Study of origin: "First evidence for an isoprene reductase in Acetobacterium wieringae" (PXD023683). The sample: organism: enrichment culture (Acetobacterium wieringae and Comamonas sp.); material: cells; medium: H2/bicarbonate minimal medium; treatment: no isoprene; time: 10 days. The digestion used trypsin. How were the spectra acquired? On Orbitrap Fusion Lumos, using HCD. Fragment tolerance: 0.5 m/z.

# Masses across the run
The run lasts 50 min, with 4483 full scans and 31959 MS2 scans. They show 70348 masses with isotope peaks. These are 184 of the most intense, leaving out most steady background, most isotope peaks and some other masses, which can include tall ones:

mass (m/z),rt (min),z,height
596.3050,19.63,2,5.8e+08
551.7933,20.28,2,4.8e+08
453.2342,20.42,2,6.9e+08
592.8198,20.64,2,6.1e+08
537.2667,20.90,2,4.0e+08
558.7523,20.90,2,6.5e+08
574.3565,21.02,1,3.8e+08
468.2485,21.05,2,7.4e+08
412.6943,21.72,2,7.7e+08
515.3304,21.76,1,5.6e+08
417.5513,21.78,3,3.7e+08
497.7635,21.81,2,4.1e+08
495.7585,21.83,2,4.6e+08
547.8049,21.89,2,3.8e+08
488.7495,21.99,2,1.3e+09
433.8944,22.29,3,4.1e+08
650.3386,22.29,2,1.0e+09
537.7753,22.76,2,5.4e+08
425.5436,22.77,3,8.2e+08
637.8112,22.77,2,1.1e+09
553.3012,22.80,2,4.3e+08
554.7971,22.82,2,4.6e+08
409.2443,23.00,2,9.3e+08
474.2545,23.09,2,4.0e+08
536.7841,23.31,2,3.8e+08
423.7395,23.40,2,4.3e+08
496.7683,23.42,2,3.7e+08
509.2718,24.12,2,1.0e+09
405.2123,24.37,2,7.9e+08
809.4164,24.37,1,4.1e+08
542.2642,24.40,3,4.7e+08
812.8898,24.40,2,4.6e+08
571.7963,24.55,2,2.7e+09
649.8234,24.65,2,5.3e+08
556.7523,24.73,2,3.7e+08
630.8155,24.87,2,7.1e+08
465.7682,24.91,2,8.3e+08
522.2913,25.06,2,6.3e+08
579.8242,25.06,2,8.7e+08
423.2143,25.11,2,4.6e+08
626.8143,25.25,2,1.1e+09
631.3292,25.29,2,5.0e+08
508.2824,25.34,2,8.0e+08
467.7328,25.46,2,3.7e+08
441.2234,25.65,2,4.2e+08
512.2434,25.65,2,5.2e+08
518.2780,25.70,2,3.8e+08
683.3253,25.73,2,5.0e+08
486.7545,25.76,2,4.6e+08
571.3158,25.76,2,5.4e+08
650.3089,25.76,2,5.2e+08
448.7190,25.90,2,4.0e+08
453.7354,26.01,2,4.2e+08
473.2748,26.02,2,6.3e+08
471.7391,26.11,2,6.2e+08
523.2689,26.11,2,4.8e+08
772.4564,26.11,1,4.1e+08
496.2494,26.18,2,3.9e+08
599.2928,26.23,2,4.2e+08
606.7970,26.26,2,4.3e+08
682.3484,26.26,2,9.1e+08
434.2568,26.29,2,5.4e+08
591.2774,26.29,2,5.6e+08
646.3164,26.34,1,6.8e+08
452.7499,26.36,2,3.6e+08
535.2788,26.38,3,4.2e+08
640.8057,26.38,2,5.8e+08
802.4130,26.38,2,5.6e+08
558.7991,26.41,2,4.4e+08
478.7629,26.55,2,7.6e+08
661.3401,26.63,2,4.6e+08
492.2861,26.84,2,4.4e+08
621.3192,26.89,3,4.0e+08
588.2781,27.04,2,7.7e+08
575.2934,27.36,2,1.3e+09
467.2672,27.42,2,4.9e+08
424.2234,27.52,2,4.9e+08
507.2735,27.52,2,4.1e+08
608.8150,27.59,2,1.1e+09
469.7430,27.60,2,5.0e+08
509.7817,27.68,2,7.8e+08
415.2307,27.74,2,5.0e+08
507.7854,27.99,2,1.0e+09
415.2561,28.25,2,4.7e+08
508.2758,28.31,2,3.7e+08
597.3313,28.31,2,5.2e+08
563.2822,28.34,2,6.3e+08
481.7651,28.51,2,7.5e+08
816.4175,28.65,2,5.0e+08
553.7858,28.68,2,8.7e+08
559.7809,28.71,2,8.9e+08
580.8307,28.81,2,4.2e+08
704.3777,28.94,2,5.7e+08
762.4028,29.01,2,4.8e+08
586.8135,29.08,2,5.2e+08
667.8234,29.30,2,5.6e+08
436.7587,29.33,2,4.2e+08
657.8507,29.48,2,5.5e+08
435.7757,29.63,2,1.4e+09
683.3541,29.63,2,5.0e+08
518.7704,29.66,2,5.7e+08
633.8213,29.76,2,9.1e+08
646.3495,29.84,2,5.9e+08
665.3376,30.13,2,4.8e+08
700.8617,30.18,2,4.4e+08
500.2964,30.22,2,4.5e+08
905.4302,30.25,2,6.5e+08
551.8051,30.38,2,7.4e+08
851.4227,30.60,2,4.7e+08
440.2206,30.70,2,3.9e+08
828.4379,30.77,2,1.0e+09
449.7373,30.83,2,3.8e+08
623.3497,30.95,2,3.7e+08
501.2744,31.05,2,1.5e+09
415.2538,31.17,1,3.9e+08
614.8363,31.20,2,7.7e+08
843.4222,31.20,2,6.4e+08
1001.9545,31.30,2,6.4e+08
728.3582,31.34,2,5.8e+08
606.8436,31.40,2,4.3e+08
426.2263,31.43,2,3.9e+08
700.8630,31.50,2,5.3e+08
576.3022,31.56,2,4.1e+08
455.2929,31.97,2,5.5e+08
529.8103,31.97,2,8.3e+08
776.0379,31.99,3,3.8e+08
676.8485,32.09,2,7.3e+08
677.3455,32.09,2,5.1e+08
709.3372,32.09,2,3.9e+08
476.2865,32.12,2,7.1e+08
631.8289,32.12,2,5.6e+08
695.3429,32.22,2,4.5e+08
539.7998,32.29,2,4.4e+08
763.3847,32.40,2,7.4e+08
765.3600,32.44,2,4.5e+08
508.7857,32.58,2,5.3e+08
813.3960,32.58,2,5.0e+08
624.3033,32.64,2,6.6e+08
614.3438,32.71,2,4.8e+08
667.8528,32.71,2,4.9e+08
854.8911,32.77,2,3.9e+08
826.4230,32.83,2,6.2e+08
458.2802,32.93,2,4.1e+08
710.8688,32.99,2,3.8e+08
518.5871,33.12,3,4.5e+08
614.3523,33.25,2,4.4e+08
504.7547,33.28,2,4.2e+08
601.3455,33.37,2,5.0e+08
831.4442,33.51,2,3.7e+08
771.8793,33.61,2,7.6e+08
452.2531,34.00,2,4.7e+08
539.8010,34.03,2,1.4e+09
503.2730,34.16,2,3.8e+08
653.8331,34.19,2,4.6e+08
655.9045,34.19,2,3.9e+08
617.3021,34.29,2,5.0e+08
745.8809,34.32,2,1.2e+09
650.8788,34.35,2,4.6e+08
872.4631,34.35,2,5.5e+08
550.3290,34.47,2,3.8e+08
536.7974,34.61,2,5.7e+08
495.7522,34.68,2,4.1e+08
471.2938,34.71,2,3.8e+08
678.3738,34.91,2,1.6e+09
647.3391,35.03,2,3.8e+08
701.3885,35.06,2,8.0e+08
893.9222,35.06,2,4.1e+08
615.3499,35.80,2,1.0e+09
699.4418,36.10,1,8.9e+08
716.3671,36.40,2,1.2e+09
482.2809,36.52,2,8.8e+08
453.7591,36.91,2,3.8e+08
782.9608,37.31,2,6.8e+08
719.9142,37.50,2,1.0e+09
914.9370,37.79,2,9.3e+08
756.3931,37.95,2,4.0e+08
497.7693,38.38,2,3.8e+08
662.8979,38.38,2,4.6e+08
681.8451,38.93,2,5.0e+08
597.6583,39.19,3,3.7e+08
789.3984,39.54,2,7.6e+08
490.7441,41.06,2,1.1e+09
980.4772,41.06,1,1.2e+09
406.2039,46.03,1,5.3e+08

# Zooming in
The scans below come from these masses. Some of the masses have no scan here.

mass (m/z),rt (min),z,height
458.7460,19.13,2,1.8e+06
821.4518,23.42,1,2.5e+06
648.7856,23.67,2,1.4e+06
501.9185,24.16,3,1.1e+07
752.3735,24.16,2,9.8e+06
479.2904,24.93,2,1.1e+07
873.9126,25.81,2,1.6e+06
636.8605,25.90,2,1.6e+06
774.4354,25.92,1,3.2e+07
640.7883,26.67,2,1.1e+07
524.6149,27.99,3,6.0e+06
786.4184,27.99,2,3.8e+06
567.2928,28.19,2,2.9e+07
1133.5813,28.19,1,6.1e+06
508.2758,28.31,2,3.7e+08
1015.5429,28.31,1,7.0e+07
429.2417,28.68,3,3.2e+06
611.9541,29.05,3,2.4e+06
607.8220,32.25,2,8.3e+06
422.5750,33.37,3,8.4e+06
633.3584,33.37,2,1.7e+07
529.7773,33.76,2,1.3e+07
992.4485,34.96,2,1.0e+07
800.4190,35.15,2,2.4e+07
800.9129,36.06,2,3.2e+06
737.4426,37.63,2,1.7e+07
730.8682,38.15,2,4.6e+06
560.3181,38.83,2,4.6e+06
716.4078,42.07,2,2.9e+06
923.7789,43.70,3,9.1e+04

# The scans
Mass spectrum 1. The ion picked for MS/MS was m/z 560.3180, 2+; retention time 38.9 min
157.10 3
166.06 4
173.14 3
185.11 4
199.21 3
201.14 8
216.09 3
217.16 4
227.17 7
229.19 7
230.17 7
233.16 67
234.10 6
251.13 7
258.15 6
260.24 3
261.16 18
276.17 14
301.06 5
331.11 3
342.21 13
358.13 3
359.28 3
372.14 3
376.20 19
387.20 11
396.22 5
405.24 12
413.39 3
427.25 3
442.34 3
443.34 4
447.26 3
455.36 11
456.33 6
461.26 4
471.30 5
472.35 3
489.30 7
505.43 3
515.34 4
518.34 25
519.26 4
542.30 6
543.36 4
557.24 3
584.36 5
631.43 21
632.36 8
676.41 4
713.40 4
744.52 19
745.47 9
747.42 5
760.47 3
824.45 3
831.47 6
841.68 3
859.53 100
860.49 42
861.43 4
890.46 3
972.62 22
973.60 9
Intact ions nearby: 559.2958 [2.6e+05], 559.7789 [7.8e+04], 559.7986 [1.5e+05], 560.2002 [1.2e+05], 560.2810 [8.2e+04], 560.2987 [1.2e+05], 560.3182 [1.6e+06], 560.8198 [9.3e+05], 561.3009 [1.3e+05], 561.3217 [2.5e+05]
Peak assignments:
a2+ 233.16
y2-H2O+ 258.15
b2+ 261.16
y2+ 276.17
b3-H2O+ 358.13
b3+ 376.20
y3-H2O+ 387.20
y3+ 405.24
b4-H2O+ 471.30
b4+ 489.30
y4+ 518.34
y4+ isotope 519.26
b5-H2O+ 584.36
y5+ 631.43
y5+ isotope 632.36
y6+ 744.52
y6+ isotope 745.47
y7+ 859.53
y7+ isotope 860.49
y8+ 972.62
b8+ 973.60
What it could be:
1) FLDLILEEK | high

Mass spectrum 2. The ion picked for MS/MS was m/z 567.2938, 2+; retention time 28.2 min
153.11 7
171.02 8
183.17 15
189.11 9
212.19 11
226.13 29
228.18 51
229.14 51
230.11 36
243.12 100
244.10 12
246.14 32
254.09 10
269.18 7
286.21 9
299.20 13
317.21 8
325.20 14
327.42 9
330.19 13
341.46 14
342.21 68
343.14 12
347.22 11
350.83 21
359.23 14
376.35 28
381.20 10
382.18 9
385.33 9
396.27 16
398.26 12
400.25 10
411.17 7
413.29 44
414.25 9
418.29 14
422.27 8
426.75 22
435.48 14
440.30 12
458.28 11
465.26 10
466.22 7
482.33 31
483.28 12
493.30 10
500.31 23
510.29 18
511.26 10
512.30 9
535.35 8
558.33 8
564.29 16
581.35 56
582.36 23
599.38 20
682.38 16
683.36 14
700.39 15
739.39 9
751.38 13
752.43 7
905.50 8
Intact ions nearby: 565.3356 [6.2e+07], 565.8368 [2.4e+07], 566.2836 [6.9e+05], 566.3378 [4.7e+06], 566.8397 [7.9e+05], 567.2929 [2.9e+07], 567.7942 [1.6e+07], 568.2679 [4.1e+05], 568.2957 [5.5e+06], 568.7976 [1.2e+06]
Peak assignments:
b2-NH3+ 226.13
y2-H2O+ 228.18
y2-NH3+ 229.14
b2+ 243.12
y2+ 246.14
b3-NH3+ 325.20
y3-NH3+ 330.19
b3+ 342.21
y3+ 347.22
a4+ 385.33
b4-NH3+ 396.27
b4+ 413.29
b4+ isotope 414.25
b5-H2O+ 482.33
b5+ 500.31
y5+ 535.35
precursor-H2O++ 558.33
b6-H2O+ 581.35
b6+ 599.38
b7-H2O+ 682.38
b7+ 700.39
What it could be:
1) NQVASVTSTQV | high

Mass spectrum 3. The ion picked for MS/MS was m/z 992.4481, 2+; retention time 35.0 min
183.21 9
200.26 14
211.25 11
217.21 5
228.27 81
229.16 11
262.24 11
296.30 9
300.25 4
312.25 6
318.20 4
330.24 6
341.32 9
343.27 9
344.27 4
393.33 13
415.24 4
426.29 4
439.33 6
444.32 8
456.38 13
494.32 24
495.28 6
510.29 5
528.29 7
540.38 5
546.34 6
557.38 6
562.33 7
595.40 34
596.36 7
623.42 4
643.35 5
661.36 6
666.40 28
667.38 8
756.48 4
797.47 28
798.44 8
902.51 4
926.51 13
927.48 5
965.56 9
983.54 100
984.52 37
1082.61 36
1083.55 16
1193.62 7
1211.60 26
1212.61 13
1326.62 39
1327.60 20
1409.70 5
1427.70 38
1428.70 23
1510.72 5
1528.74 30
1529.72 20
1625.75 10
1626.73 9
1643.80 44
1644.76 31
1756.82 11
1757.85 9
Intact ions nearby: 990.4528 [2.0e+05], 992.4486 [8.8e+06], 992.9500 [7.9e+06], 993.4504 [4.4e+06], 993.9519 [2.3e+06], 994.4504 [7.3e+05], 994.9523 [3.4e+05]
Peak assignments:
a2+ 200.26
b2-NH3+ 211.25
b2+ 228.27
y2+ 262.24
b3+ 341.32
y3+ 393.33
b4-NH3+ 439.33
b4+ 456.38
y4+ 494.32
y4+ isotope 495.28
b5-NH3+ 540.38
b5+ 557.38
y5+ 595.40
y5+ isotope 596.36
y6+ 666.40
y6+ isotope 667.38
b7-NH3+ 756.48
y7+ 797.47
y7+ isotope 798.44
b8+ 902.51
y8+ 926.51
y8+ isotope 927.48
y9-H2O+ 965.56
y10+ 1082.61
y10+ isotope 1083.55
y11-H2O+ 1193.62
y11+ 1211.60
y11+ isotope 1212.61
y12+ 1326.62
y12+ isotope 1327.60
y13-H2O+ 1409.70
y13+ 1427.70
y13+ isotope 1428.70
y14-H2O+ 1510.72
y14+ 1528.74
y14+ isotope 1529.72
y15-H2O+ 1625.75
y15+ 1643.80
y15+ isotope 1644.76
y16+ 1756.82
y16+ isotope 1757.85
What it could be:
1) LNIDTTDEVGEMATTMDK | high

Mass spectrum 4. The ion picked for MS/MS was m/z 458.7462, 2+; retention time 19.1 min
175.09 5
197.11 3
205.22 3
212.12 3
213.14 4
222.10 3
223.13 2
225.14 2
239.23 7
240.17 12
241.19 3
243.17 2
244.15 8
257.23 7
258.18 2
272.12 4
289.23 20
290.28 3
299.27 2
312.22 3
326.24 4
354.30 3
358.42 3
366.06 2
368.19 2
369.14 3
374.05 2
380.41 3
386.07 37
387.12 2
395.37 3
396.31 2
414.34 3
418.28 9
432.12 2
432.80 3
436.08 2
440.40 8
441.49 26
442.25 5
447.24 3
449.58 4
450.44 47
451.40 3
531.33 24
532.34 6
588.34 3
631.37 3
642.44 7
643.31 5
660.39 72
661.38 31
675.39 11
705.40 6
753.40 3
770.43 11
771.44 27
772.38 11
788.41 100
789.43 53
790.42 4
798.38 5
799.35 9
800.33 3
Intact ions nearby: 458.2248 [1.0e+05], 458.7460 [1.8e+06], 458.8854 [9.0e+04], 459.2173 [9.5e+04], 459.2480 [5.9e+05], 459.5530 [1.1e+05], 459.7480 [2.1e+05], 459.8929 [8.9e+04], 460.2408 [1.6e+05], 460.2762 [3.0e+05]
Peak assignments:
y1+ 175.09
b2-H2O+ 239.23
b2-NH3+ 240.17
b2+ 257.23
y2+ 289.23
b3-H2O+ 368.19
b3-NH3+ 369.14
b3+ or y6-H2O++ 386.07
y3+ 418.28
y4+ 531.33
y4+ isotope 532.34
y5-H2O+ 642.44
y5+ 660.39
y5+ isotope 661.38
y6-H2O+ 770.43
y6-NH3+ 771.44
y6-NH3+ isotope 772.38
y6+ 788.41
y6+ isotope 789.43
What it could be:
1) KQELENR | high

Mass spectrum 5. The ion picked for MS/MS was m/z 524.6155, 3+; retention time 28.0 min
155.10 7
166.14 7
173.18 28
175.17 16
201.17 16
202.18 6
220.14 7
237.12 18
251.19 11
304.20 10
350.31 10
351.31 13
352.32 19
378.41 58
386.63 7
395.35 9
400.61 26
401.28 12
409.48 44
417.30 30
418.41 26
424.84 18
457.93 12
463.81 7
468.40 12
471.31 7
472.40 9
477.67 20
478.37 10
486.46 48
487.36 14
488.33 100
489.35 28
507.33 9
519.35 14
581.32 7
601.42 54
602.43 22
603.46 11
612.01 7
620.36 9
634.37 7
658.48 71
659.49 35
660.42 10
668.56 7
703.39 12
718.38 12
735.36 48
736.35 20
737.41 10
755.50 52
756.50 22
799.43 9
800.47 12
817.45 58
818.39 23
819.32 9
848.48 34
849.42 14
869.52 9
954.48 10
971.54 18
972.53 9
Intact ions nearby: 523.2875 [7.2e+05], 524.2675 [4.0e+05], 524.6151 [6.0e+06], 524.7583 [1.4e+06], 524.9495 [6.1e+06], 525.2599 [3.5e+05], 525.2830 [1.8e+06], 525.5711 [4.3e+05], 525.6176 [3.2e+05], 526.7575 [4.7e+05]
Peak assignments:
y1+ 175.17
b2-NH3+ 220.14
b2+ 237.12
y2+ 304.20
b3+ 350.31
b6++ 352.32
y7++ 378.41
b7++ 409.48
y3+ 417.30
b8++ 457.93
y4-NH3+ 471.31
b9++ 486.46
y4+ 488.33
y4+ isotope 489.35
y5+ 601.42
y5+ isotope 602.43
y11++ 612.01
y6+ 658.48
y6+ isotope 659.49
y12++ 668.56
b6+ 703.39
y7+ 755.50
y7+ isotope 756.50
b7-H2O+ 799.43
b7+ 817.45
b7+ isotope 818.39
y8+ 869.52
b9+ 971.54
b9+ isotope 972.53
What it could be:
1) VHLHTDNPGLALER | high

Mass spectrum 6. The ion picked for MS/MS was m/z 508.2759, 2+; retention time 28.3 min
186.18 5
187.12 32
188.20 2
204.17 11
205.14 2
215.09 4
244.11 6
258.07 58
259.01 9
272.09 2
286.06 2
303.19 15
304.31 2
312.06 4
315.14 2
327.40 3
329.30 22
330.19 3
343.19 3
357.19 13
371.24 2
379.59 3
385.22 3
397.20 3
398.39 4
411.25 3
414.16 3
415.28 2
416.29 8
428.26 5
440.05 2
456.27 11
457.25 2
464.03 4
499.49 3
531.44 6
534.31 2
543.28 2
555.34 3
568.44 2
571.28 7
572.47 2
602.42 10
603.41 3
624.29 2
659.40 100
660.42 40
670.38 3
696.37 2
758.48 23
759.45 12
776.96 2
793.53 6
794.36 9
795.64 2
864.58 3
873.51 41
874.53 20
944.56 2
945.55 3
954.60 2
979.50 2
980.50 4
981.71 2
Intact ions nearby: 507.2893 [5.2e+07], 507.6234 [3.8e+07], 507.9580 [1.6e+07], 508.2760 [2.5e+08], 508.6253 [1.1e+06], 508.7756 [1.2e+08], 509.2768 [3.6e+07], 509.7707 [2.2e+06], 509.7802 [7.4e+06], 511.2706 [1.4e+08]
Peak assignments:
y2-H2O+ 186.18
y2-NH3+ 187.12
y2+ 204.17
b3+ 258.07
y3+ 303.19
a4+ 329.30
b4+ 357.19
y4-H2O+ 398.39
b5+ 414.16
y4+ 416.29
y5+ 531.44
y6+ 602.42
y6+ isotope 603.41
y7+ 659.40
y7+ isotope 660.42
y8+ 758.48
y8+ isotope 759.45
b9-H2O+ 794.36
y9+ 873.51
y9+ isotope 874.53
y10+ 944.56
What it could be:
1) AADVGADLVGK | high

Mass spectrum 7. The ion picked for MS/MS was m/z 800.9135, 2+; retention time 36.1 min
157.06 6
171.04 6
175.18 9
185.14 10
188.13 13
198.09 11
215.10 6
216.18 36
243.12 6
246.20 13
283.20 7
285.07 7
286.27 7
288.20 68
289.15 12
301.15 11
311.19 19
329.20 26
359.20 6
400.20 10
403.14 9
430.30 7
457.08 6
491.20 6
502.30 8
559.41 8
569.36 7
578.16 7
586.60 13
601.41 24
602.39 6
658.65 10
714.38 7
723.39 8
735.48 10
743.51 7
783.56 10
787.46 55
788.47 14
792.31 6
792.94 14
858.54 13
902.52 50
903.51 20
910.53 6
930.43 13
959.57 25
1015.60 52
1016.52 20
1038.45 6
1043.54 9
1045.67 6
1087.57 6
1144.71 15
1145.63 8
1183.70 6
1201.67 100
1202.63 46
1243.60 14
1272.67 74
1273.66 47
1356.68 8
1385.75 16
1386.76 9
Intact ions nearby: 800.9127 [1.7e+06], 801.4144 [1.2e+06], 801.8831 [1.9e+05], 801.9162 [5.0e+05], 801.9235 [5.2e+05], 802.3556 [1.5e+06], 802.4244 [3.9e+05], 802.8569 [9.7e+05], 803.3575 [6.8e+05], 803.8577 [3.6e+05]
Peak assignments:
y1-H2O+ 157.06
y1+ 175.18
a2+ 188.13
b2-H2O+ 198.09
b2+ 216.18
y2+ 288.20
a3+ 301.15
b3-H2O+ 311.19
b3+ 329.20
b4+ 400.20
y3+ 403.14
y4+ 502.30
b6-NH3+ 569.36
y5+ 601.41
y5+ isotope 602.39
y7+ 787.46
y7+ isotope 788.47
y8+ 902.52
y8+ isotope 903.51
y9+ 1015.60
y9+ isotope 1016.52
y10+ 1144.71
y10+ isotope 1145.63
y11-H2O+ 1183.70
y11+ 1201.67
y11+ isotope 1202.63
y12+ 1272.67
y12+ isotope 1273.66
y13+ 1385.75
y13+ isotope 1386.76
What it could be:
1) NTLAGELN[+0.9840]GEVVDIR | fairly high

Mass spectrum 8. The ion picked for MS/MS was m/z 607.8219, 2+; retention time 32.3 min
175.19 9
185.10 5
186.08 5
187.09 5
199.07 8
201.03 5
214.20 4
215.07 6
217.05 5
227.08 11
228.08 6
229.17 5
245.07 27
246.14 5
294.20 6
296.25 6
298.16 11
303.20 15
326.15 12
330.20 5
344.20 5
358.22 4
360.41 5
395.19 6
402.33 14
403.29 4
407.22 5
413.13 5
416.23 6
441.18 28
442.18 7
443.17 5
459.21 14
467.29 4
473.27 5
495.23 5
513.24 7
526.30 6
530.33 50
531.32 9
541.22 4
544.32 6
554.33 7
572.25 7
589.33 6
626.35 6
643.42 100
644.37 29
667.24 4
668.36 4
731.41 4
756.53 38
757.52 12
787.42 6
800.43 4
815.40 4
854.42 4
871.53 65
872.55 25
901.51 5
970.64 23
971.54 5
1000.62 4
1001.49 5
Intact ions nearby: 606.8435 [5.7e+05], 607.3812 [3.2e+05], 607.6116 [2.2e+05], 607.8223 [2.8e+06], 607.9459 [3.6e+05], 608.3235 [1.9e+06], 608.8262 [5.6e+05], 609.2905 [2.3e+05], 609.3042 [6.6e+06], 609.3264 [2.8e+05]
Peak assignments:
y1+ 175.19
a2+ 217.05
b2-H2O+ 227.08
b2+ 245.07
y2+ 246.14
y3+ 303.20
b3-H2O+ 326.15
b3+ 344.20
y4+ 402.33
y4+ isotope 403.29
b4-H2O+ 441.18
b4+ 459.21
y5+ 530.33
y5+ isotope 531.32
a5+ 544.32
b5-H2O+ 554.33
b5+ 572.25
y6-NH3+ 626.35
y6+ 643.42
y6+ isotope 644.37
y7+ 756.53
y7+ isotope 757.52
y8+ 871.53
y8+ isotope 872.55
y9+ 970.64
y9+ isotope 971.54
What it could be:
1) EDVDIIQVGAR | high

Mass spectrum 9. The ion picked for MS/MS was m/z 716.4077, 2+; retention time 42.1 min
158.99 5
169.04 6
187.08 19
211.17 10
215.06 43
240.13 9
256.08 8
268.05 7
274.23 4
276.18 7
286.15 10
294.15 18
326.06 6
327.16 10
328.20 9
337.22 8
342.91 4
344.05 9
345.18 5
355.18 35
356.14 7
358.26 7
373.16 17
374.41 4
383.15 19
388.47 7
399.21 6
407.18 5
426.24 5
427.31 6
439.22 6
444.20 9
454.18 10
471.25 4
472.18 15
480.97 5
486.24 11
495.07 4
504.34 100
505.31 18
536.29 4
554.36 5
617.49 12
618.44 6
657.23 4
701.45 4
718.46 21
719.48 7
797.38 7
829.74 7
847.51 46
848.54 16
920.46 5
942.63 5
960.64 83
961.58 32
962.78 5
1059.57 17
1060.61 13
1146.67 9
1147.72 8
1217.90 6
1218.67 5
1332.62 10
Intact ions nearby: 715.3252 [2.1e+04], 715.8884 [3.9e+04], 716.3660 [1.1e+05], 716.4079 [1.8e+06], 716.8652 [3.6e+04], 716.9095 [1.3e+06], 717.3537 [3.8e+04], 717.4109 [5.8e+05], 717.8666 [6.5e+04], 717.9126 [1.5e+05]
Peak assignments:
a2+ 187.08
b2+ 215.06
b3-H2O+ 268.05
y2-H2O+ 276.18
b3+ 286.15
y2+ 294.15
b4-H2O+ 355.18
b4+ 373.16
y3+ 407.18
a5+ 444.20
b5-H2O+ 454.18
b5+ 472.18
y8++ 480.97
y4-H2O+ 486.24
y4+ 504.34
y4+ isotope 505.31
y5+ 617.49
y6-NH3+ 701.45
y6+ 718.46
y6+ isotope 719.48
b8-H2O+ 797.38
y7+ 847.51
y7+ isotope 848.54
y8-H2O+ 942.63
y8+ 960.64
y8+ isotope 961.58
y9+ 1059.57
y9+ isotope 1060.61
y10+ 1146.67
y12+ 1332.62
What it could be:
1) VDASVIETLPIFK | high

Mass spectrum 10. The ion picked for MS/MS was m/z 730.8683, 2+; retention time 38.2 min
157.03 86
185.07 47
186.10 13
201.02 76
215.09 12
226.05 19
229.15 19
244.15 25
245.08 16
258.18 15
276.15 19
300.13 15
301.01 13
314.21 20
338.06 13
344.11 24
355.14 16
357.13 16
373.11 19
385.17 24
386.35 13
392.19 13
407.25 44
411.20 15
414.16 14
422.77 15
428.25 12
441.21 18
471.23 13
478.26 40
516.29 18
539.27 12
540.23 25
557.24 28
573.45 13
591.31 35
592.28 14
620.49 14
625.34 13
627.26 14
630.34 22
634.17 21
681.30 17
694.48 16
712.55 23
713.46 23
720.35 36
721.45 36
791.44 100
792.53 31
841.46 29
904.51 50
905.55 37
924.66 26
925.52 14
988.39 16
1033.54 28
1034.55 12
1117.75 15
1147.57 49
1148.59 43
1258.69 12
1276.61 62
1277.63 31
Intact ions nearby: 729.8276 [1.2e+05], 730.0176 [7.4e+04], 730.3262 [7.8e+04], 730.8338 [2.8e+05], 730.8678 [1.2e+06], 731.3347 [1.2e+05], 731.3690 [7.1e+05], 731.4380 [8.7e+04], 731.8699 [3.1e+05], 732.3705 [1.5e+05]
Peak assignments:
a2+ 157.03
b2+ 185.07
y2-H2O+ 258.18
y2+ 276.15
b3+ 314.21
y3+ 407.25
b4-NH3+ 411.20
b4+ 428.25
y4+ 478.26
b5-H2O+ 539.27
b5-NH3+ 540.23
b5+ 557.24
y5+ 591.31
y5+ isotope 592.28
y6+ 720.35
precursor-H2O++ 721.45
y7+ 791.44
y7+ isotope 792.53
y8+ 904.51
y9+ 1033.54
y9+ isotope 1034.55
y10+ 1147.57
y10+ isotope 1148.59
y11+ 1276.61
y11+ isotope 1277.63
What it could be:
1) ALENELAELAMEK | high

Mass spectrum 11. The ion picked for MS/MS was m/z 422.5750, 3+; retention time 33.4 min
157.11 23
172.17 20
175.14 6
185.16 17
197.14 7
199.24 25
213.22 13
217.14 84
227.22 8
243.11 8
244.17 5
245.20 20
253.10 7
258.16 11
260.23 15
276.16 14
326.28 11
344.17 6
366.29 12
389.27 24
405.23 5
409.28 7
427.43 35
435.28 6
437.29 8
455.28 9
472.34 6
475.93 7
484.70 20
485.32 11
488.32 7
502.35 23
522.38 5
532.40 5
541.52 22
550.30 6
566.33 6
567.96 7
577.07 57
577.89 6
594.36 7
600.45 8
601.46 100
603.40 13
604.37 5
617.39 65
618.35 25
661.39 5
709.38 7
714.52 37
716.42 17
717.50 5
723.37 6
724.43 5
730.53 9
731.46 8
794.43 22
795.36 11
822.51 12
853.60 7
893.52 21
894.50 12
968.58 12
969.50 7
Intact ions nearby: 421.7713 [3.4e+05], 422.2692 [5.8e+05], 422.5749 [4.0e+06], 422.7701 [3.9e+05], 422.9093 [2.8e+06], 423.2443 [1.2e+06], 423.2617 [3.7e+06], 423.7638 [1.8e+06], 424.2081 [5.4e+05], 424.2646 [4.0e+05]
Peak assignments:
a2+ 157.11
b2+ 185.16
y2+ 260.23
y7++ 427.43
y8++ 484.70
y4+ 488.32
y9++ 541.52
b5+ 550.30
y10-H2O++ 567.96
y10++ 577.07
y5+ 603.40
y5+ isotope 604.37
y6+ 716.42
y6+ isotope 717.50
y7+ 853.60
y8+ 968.58
y8+ isotope 969.50
What it could be:
1) IALDHIDEVIK | high

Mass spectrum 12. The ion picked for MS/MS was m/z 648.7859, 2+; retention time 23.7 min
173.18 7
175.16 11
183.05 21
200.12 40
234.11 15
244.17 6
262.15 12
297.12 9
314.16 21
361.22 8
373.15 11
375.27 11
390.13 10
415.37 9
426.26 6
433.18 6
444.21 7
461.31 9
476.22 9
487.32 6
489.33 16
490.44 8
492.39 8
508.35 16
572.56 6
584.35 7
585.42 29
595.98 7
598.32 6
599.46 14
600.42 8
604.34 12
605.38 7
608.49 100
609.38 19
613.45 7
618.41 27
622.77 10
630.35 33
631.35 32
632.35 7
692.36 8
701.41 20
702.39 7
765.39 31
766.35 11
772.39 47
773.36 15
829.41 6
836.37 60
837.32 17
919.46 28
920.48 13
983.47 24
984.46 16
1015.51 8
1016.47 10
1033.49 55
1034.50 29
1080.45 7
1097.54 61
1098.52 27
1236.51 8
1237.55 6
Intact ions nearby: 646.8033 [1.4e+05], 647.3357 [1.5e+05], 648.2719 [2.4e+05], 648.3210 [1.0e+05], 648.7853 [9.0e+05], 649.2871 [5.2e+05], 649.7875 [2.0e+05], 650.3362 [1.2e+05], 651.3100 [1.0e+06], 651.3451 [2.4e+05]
Peak assignments:
y1+ 175.16
b2-NH3+ 183.05
b2+ 200.12
b3-NH3+ 297.12
b3+ 314.16
y3+ 375.27
a4+ 433.18
b4-NH3+ 444.21
b4+ 461.31
y4+ 489.33
y8++ 492.39
y10-H2O++ 604.34
y10++ 613.45
y5+ 618.41
y6+ 765.39
y6+ isotope 766.35
y7+ 836.37
y7+ isotope 837.32
y8+ 983.47
y8+ isotope 984.46
y9-NH3+ 1080.45
y9+ 1097.54
y9+ isotope 1098.52
What it could be:
1) AQNFAM[+15.9949]ENAER | high

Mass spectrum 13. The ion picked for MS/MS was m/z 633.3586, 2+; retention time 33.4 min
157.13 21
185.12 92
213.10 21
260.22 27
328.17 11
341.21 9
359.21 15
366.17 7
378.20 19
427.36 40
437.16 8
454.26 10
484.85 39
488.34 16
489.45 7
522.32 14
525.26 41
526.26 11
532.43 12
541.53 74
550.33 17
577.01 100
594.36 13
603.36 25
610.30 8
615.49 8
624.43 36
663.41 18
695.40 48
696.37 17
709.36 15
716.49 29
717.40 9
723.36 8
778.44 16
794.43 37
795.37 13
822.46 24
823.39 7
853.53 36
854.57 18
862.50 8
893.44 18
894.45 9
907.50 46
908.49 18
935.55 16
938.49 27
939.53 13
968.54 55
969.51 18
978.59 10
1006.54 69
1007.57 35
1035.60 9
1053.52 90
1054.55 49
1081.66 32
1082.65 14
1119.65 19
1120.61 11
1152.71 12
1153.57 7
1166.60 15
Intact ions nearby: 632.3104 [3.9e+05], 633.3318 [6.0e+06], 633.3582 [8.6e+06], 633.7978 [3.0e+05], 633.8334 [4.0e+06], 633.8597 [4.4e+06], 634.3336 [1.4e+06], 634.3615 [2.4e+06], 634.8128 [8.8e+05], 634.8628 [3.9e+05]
Same neutral mass as scan 11, in a different charge state and at about the same time. Recurring here: that scan's y5+, y6+, y7+, y7++, y8+, y8++, y9++ and y10++.
Peak assignments:
a2+ 157.13
b2+ 185.12
y2+ 260.22
y3-H2O+ 341.21
y3+ 359.21
y7++ 427.36
b8++ 454.26
y8++ 484.85
y4+ 488.34
y4+ isotope 489.45
a5+ 522.32
y9++ 541.53
b5+ 550.33
y10++ 577.01
y5+ 603.36
precursor-H2O++ 624.43
b6+ 663.41
y6+ 716.49
y6+ isotope 717.40
b7+ 778.44
y7+ 853.53
y7+ isotope 854.57
b8+ 907.50
b8+ isotope 908.49
y8+ 968.54
y8+ isotope 969.51
a9+ 978.59
b9+ 1006.54
b9+ isotope 1007.57
y9+ 1081.66
y9+ isotope 1082.65
b10+ 1119.65
b10+ isotope 1120.61
y10+ 1152.71
y10+ isotope 1153.57
What it could be:
1) IALDHIDEVIK | high

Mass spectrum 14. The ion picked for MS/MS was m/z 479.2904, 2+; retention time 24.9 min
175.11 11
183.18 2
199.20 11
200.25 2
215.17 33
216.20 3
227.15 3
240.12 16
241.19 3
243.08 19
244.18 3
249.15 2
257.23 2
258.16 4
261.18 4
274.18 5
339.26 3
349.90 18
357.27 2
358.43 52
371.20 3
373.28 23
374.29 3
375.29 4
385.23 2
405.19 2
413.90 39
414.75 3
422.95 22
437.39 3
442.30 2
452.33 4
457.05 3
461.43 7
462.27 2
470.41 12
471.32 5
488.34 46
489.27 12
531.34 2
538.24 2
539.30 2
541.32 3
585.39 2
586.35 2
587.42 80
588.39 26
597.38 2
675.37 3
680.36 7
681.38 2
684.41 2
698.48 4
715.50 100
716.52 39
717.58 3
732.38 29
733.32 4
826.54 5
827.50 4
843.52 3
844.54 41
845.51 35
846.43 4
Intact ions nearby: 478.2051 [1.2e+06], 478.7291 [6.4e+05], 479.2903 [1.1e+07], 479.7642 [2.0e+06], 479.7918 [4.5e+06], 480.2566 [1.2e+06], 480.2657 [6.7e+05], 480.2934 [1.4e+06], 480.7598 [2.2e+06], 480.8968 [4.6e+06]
Peak assignments:
y1+ 175.11
a2+ 215.17
b2+ 243.08
y2-NH3+ 257.23
y2+ 274.18
y6++ 358.43
b3+ 371.20
y3+ 373.28
y3+ isotope 374.29
y7++ 422.95
a4+ 442.30
b4-H2O+ 452.33
y4+ 488.34
y4+ isotope 489.27
b5+ 585.39
y5+ 587.42
y5+ isotope 588.39
b6+ 684.41
y6-NH3+ 698.48
y6+ 715.50
y6+ isotope 716.52
y7-H2O+ 826.54
y7+ 844.54
What it could be:
1) IEKVDVVR | high

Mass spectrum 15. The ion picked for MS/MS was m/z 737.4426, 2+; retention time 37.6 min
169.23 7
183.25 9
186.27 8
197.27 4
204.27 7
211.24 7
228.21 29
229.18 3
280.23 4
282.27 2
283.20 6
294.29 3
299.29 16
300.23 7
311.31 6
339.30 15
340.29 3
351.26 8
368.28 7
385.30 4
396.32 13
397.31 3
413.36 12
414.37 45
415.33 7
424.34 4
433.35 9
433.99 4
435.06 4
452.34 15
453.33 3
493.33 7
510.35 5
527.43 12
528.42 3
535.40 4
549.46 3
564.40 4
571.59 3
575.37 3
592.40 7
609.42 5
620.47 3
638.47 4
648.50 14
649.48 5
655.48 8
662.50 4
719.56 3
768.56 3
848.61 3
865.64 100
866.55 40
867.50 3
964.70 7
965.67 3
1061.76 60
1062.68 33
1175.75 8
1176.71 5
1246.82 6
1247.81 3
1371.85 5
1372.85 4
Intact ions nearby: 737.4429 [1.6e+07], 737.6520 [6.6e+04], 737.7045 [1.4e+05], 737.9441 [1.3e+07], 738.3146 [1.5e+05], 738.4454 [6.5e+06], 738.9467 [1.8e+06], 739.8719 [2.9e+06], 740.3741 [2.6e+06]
Peak assignments:
y2-H2O+ 186.27
y2+ 204.27
b2-NH3+ 211.24
b2+ 228.21
b3-NH3+ 282.27
b3+ 299.29
a4+ 385.30
y4-H2O+ or b4-NH3+ 396.32
b4+ 413.36
y4+ 414.37
y4+ isotope 415.33
y8++ 433.35
b5-NH3+ 493.33
b5+ 510.35
y5+ 527.43
y5+ isotope 528.42
b6-NH3+ 592.40
b6+ 609.42
y6-NH3+ 638.47
y6+ 655.48
y7+ 768.56
y8-NH3+ 848.61
y8+ 865.64
y8+ isotope 866.55
y9+ 964.70
y9+ isotope 965.67
y10+ 1061.76
y10+ isotope 1062.68
y11+ 1175.75
y11+ isotope 1176.71
y12+ 1246.82
y12+ isotope 1247.81
What it could be:
1) LNANPVPIQLPIGK | high

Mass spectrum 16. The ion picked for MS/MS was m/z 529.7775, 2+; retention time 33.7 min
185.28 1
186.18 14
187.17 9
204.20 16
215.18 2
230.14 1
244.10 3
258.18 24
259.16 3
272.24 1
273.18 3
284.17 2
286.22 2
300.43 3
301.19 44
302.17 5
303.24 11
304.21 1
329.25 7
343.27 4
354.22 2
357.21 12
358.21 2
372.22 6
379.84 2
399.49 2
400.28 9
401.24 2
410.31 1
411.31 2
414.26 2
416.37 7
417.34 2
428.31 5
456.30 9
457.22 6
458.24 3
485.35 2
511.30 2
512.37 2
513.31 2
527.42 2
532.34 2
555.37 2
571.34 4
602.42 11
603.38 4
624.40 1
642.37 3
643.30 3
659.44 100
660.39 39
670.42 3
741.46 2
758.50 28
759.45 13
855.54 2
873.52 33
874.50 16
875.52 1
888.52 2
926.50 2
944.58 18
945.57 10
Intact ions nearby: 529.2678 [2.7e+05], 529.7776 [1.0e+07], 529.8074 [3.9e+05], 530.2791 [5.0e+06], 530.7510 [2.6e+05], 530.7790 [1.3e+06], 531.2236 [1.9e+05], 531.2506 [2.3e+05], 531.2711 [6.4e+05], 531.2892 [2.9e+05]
Against scan 6, the neutral mass is about 43.00 Da heavier. Shared peaks include that scan's y2+, y3+, y4+, y6+, y7+, y8+, y9+ and y10+. Shifted by that mass: that scan's b3+ to 301.19, b4+ to 400.28, b5+ to 457.22.
Peak assignments:
b2+ 186.18
y2+ 204.20
a3+ 273.18
b3+ 301.19
y3+ 303.24
a4+ 372.22
y8++ 379.84
b4+ 400.28
b4+ isotope 401.24
y4+ 416.37
y4+ isotope 417.34
b5+ 457.22
y5-H2O+ 513.31
y6+ 602.42
y6+ isotope 603.38
y7-NH3+ 642.37
b7+ 643.30
y7+ 659.44
y7+ isotope 660.39
y8+ 758.50
y8+ isotope 759.45
y9+ 873.52
y9+ isotope 874.50
y10+ 944.58
y10+ isotope 945.57
What it could be:
1) [+43.0058]-AADVGADLVGK | fairly high

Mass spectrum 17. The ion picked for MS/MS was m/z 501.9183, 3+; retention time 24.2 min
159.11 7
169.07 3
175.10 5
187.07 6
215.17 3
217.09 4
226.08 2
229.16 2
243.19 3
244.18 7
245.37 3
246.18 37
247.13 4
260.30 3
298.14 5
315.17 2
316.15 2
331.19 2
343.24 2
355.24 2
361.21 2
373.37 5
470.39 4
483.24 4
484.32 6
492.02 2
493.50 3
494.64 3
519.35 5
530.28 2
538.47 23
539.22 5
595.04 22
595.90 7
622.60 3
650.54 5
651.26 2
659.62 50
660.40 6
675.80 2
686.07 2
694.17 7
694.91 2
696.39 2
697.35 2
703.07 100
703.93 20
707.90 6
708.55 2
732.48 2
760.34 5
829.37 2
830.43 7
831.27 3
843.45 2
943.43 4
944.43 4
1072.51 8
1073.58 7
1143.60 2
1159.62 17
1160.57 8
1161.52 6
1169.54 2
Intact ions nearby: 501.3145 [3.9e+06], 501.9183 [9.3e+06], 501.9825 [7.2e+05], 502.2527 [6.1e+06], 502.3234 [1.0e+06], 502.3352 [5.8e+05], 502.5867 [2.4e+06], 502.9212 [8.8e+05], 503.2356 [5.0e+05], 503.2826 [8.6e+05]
Peak assignments:
a2+ 159.11
b2-H2O+ 169.07
y1+ 175.10
b2+ 187.07
y2+ 246.18
b3-H2O+ 298.14
b3+ 316.15
y6++ 373.37
y9++ 538.47
y10++ 595.04
y11++ 659.62
y12++ 703.07
b10+ 1143.60
What it could be:
1) VSEISQDRVEDAR | high

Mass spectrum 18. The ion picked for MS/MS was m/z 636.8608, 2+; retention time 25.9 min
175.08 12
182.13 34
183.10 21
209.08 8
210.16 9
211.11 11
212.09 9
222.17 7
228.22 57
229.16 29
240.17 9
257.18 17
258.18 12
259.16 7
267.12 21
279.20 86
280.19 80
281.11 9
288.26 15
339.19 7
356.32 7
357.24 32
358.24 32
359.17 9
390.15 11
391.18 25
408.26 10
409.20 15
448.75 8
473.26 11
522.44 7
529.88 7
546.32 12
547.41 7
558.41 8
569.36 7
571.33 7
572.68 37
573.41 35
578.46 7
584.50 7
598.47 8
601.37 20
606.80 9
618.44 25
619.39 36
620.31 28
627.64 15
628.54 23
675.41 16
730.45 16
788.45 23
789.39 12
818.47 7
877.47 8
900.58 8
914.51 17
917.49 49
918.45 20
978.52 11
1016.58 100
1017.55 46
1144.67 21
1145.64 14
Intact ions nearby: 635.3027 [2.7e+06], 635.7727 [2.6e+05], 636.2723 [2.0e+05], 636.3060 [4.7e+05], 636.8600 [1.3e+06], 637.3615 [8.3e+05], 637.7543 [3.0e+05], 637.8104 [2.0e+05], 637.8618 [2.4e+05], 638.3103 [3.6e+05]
Peak assignments:
y1+ 175.08
b2-NH3+ 240.17
b2+ 257.18
y2+ 288.26
b3-NH3+ 339.19
b3+ 356.32
y4+ 546.32
y9++ 572.68
b5+ 598.47
y5+ 675.41
y6+ 788.45
y6+ isotope 789.39
y7-NH3+ 900.58
y7+ 917.49
y7+ isotope 918.45
y8+ 1016.58
y8+ isotope 1017.55
y9+ 1144.67
y9+ isotope 1145.64
What it could be:
1) KKVELEEELR | high

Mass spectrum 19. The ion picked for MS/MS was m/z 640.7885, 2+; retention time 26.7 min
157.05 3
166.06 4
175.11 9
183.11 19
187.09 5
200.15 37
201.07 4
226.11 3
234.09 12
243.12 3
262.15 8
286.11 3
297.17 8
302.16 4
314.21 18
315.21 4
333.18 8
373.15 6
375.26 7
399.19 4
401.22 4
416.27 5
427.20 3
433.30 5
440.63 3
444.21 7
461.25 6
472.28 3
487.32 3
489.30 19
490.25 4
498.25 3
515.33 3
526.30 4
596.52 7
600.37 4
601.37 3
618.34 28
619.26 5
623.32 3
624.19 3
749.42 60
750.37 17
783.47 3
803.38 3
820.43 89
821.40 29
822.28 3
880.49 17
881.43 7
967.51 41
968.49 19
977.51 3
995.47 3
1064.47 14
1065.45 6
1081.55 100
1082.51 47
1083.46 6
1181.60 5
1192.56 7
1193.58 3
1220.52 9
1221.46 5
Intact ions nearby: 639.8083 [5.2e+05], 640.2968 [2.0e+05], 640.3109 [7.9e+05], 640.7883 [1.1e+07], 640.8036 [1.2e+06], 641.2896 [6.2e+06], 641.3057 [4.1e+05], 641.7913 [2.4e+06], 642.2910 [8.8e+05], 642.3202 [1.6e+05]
Against scan 12, the neutral mass is about 15.99 Da lighter. The peaks in common include that scan's b2+, b3+, b4+, y1+, y3+, y4+ and y5+. Shifted by that mass: that scan's y6+ to 749.42, y7+ to 820.43, y8+ to 967.51, y9+ to 1081.55.
Peak assignments:
y1+ 175.11
b2-NH3+ 183.11
b2+ 200.15
b3-NH3+ 297.17
b3+ 314.21
y3+ 375.26
a4+ 433.30
b4-NH3+ 444.21
b4+ 461.25
y4-NH3+ 472.28
y4+ 489.30
y4+ isotope 490.25
b5-NH3+ 515.33
y5-H2O+ 600.37
y5+ 618.34
y5+ isotope 619.26
y6+ 749.42
y6+ isotope 750.37
y7-NH3+ 803.38
y7+ 820.43
y7+ isotope 821.40
y8+ 967.51
y8+ isotope 968.49
b9+ 977.51
y9-NH3+ 1064.47
y9-NH3+ isotope 1065.45
y9+ 1081.55
y9+ isotope 1082.51
y10-NH3+ 1192.56
y10-NH3+ isotope 1193.58
What it could be:
1) AQNFAMENAER | high

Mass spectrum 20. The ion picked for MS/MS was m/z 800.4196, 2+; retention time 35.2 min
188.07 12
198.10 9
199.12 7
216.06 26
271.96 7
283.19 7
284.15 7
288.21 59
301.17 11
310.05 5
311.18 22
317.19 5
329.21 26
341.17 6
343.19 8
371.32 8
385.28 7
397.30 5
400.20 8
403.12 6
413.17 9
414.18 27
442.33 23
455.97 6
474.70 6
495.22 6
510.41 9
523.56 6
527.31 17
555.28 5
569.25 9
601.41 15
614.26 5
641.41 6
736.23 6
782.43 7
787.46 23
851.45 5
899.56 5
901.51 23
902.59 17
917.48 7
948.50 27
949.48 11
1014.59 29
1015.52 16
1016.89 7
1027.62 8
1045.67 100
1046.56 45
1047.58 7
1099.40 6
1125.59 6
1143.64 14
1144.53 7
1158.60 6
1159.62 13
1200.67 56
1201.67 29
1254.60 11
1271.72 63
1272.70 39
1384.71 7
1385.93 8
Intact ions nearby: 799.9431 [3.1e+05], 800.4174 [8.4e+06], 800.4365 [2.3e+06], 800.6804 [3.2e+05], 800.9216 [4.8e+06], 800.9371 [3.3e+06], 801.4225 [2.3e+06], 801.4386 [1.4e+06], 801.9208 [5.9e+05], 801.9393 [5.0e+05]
Against scan 7, this peptide measures about 0.99 Da lighter. Shared peaks include scan 7's b2+, b3+, b4+, y2+, y3+, y5+ and y7+.
Peak assignments:
a2+ 188.07
b2-H2O+ 198.10
b2+ 216.06
y2+ 288.21
a3+ 301.17
b3-H2O+ 311.18
b3+ 329.21
b4+ 400.20
y3+ 403.12
y8-H2O++ 442.33
b6-NH3+ 569.25
y5+ 601.41
y7+ 787.46
y8+ 901.51
y8+ isotope 902.59
y9+ 1014.59
y9+ isotope 1015.52
y10-H2O+ 1125.59
y10+ 1143.64
y10+ isotope 1144.53
y11+ 1200.67
y11+ isotope 1201.67
y12-NH3+ 1254.60
y12+ 1271.72
y12+ isotope 1272.70
y13+ 1384.71
What it could be:
1) NTLAGELNGEVVDIR | high

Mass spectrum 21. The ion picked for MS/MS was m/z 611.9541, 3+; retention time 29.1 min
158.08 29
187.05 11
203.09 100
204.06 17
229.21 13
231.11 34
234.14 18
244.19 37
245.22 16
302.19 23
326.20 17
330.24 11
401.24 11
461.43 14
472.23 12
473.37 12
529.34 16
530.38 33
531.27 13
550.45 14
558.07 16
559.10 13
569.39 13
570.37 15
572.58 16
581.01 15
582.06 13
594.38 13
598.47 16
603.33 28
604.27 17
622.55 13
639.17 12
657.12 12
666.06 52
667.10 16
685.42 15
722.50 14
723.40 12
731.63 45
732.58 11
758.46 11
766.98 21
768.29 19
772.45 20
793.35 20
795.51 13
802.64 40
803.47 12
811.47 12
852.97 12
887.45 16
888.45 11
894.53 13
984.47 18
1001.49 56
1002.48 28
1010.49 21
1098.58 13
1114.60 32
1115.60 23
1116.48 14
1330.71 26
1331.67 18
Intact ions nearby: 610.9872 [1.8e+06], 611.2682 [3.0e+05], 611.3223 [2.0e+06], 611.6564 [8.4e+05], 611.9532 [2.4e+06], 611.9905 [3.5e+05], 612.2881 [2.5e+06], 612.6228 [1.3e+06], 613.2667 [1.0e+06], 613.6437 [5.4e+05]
Peak assignments:
a2+ 203.09
b2+ 231.11
y2+ 234.14
b3+ 302.19
y3-NH3+ 330.24
y4+ 461.43
y10++ 558.07
y5+ 598.47
y11++ 622.55
y12++ 666.06
y6+ 685.42
y13-H2O++ 722.50
y13++ 731.63
y14++ 766.98
y7+ 772.45
y15++ 802.64
y8+ 887.45
y8+ isotope 888.45
y9-NH3+ 984.47
y9+ 1001.49
y9+ isotope 1002.48
y10+ 1114.60
y10+ isotope 1115.60
y12+ 1330.71
y12+ isotope 1331.67
What it could be:
1) MVAAMSEINDSSHNISK | high

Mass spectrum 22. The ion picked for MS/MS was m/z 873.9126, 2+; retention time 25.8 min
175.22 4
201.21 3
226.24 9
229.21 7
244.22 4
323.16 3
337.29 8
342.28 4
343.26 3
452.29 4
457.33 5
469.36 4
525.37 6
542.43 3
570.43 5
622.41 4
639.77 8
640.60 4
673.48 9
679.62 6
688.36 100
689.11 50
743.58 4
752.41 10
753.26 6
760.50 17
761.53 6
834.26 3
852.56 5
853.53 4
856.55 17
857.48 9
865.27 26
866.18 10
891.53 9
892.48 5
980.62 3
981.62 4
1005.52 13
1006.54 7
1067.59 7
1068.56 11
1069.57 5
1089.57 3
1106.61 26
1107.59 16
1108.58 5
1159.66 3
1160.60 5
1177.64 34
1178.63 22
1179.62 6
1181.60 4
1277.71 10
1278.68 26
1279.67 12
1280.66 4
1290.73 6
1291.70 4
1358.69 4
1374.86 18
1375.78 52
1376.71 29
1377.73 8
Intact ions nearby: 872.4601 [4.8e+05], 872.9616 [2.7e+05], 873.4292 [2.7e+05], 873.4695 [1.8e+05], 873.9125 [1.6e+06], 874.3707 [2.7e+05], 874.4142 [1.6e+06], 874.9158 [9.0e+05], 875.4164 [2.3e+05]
Peak assignments:
y1+ 175.22
a2+ 201.21
b2+ 229.21
b3+ 343.26
b4+ 457.33
b5+ 570.43
y6+ 673.48
y7+ 760.50
y7+ isotope 761.53
b8+ 856.55
b8+ isotope 857.48
precursor-H2O++ 865.27
y8+ 891.53
y8+ isotope 892.48
y9+ 1005.52
y9+ isotope 1006.54
y10-NH3+ 1089.57
y10+ 1106.61
y10+ isotope 1107.59
y11-H2O+ 1159.66
y11+ 1177.64
y11+ isotope 1178.63
y12+ 1290.73
y12+ isotope 1291.70
What it could be:
1) VENNLATNMSGGQQQR | high

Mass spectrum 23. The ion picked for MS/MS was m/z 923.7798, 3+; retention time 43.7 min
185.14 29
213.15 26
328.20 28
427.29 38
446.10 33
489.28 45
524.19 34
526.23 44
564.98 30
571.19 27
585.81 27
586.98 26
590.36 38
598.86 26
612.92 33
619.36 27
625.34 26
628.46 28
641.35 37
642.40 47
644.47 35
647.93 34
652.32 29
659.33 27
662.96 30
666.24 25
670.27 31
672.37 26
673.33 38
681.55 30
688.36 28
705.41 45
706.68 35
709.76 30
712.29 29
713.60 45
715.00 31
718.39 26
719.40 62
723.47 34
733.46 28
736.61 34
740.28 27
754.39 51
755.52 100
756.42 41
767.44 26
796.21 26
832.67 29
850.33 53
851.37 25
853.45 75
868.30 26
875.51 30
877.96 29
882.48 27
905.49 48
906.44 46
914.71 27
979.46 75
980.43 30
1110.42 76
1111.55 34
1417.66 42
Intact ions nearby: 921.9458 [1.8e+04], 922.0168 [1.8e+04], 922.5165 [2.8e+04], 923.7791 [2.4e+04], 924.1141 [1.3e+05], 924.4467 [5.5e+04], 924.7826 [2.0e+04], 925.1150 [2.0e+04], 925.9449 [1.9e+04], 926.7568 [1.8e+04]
Peak assignments:
a2+ 185.14
b2+ 213.15
b3+ 328.20
y4+ 489.28
b5+ 524.19
y5+ 590.36
b6+ 625.34
b13++ 705.41
y12++ 709.76
y6+ 719.40
b7+ 754.39
y7+ 850.33
y7+ isotope 851.37
b8+ 853.45
y8+ 979.46
y8+ isotope 980.43
y9+ 1110.42
y9+ isotope 1111.55
y12+ 1417.66
What it could be:
1) VIDPVTEVIQEEGSYMEMETTQIK | high

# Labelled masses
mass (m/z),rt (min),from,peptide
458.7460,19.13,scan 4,KQELENR
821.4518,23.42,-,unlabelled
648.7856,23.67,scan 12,AQNFAM[+15.9949]ENAER
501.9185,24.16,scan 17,VSEISQDRVEDAR
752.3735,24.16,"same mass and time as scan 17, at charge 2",VSEISQDRVEDAR
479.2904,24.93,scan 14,IEKVDVVR
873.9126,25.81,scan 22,VENNLATNMSGGQQQR
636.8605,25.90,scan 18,KKVELEEELR
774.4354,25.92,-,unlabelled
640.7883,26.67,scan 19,AQNFAMENAER
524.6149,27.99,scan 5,VHLHTDNPGLALER
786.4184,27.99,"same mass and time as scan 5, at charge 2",VHLHTDNPGLALER
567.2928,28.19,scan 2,NQVASVTSTQV
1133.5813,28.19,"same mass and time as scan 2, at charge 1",NQVASVTSTQV
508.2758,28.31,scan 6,AADVGADLVGK
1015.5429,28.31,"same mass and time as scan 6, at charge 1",AADVGADLVGK
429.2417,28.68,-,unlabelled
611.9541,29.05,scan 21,MVAAMSEINDSSHNISK
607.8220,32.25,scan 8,EDVDIIQVGAR
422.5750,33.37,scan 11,IALDHIDEVIK
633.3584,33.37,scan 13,IALDHIDEVIK
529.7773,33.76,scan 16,[+43.0058]-AADVGADLVGK
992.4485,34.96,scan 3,LNIDTTDEVGEMATTMDK
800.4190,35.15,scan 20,NTLAGELNGEVVDIR
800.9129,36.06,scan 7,NTLAGELN[+0.9840]GEVVDIR
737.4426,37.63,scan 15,LNANPVPIQLPIGK
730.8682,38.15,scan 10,ALENELAELAMEK
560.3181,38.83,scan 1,FLDLILEEK
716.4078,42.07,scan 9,VDASVIETLPIFK
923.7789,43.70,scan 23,VIDPVTEVIQEEGSYMEMETTQIK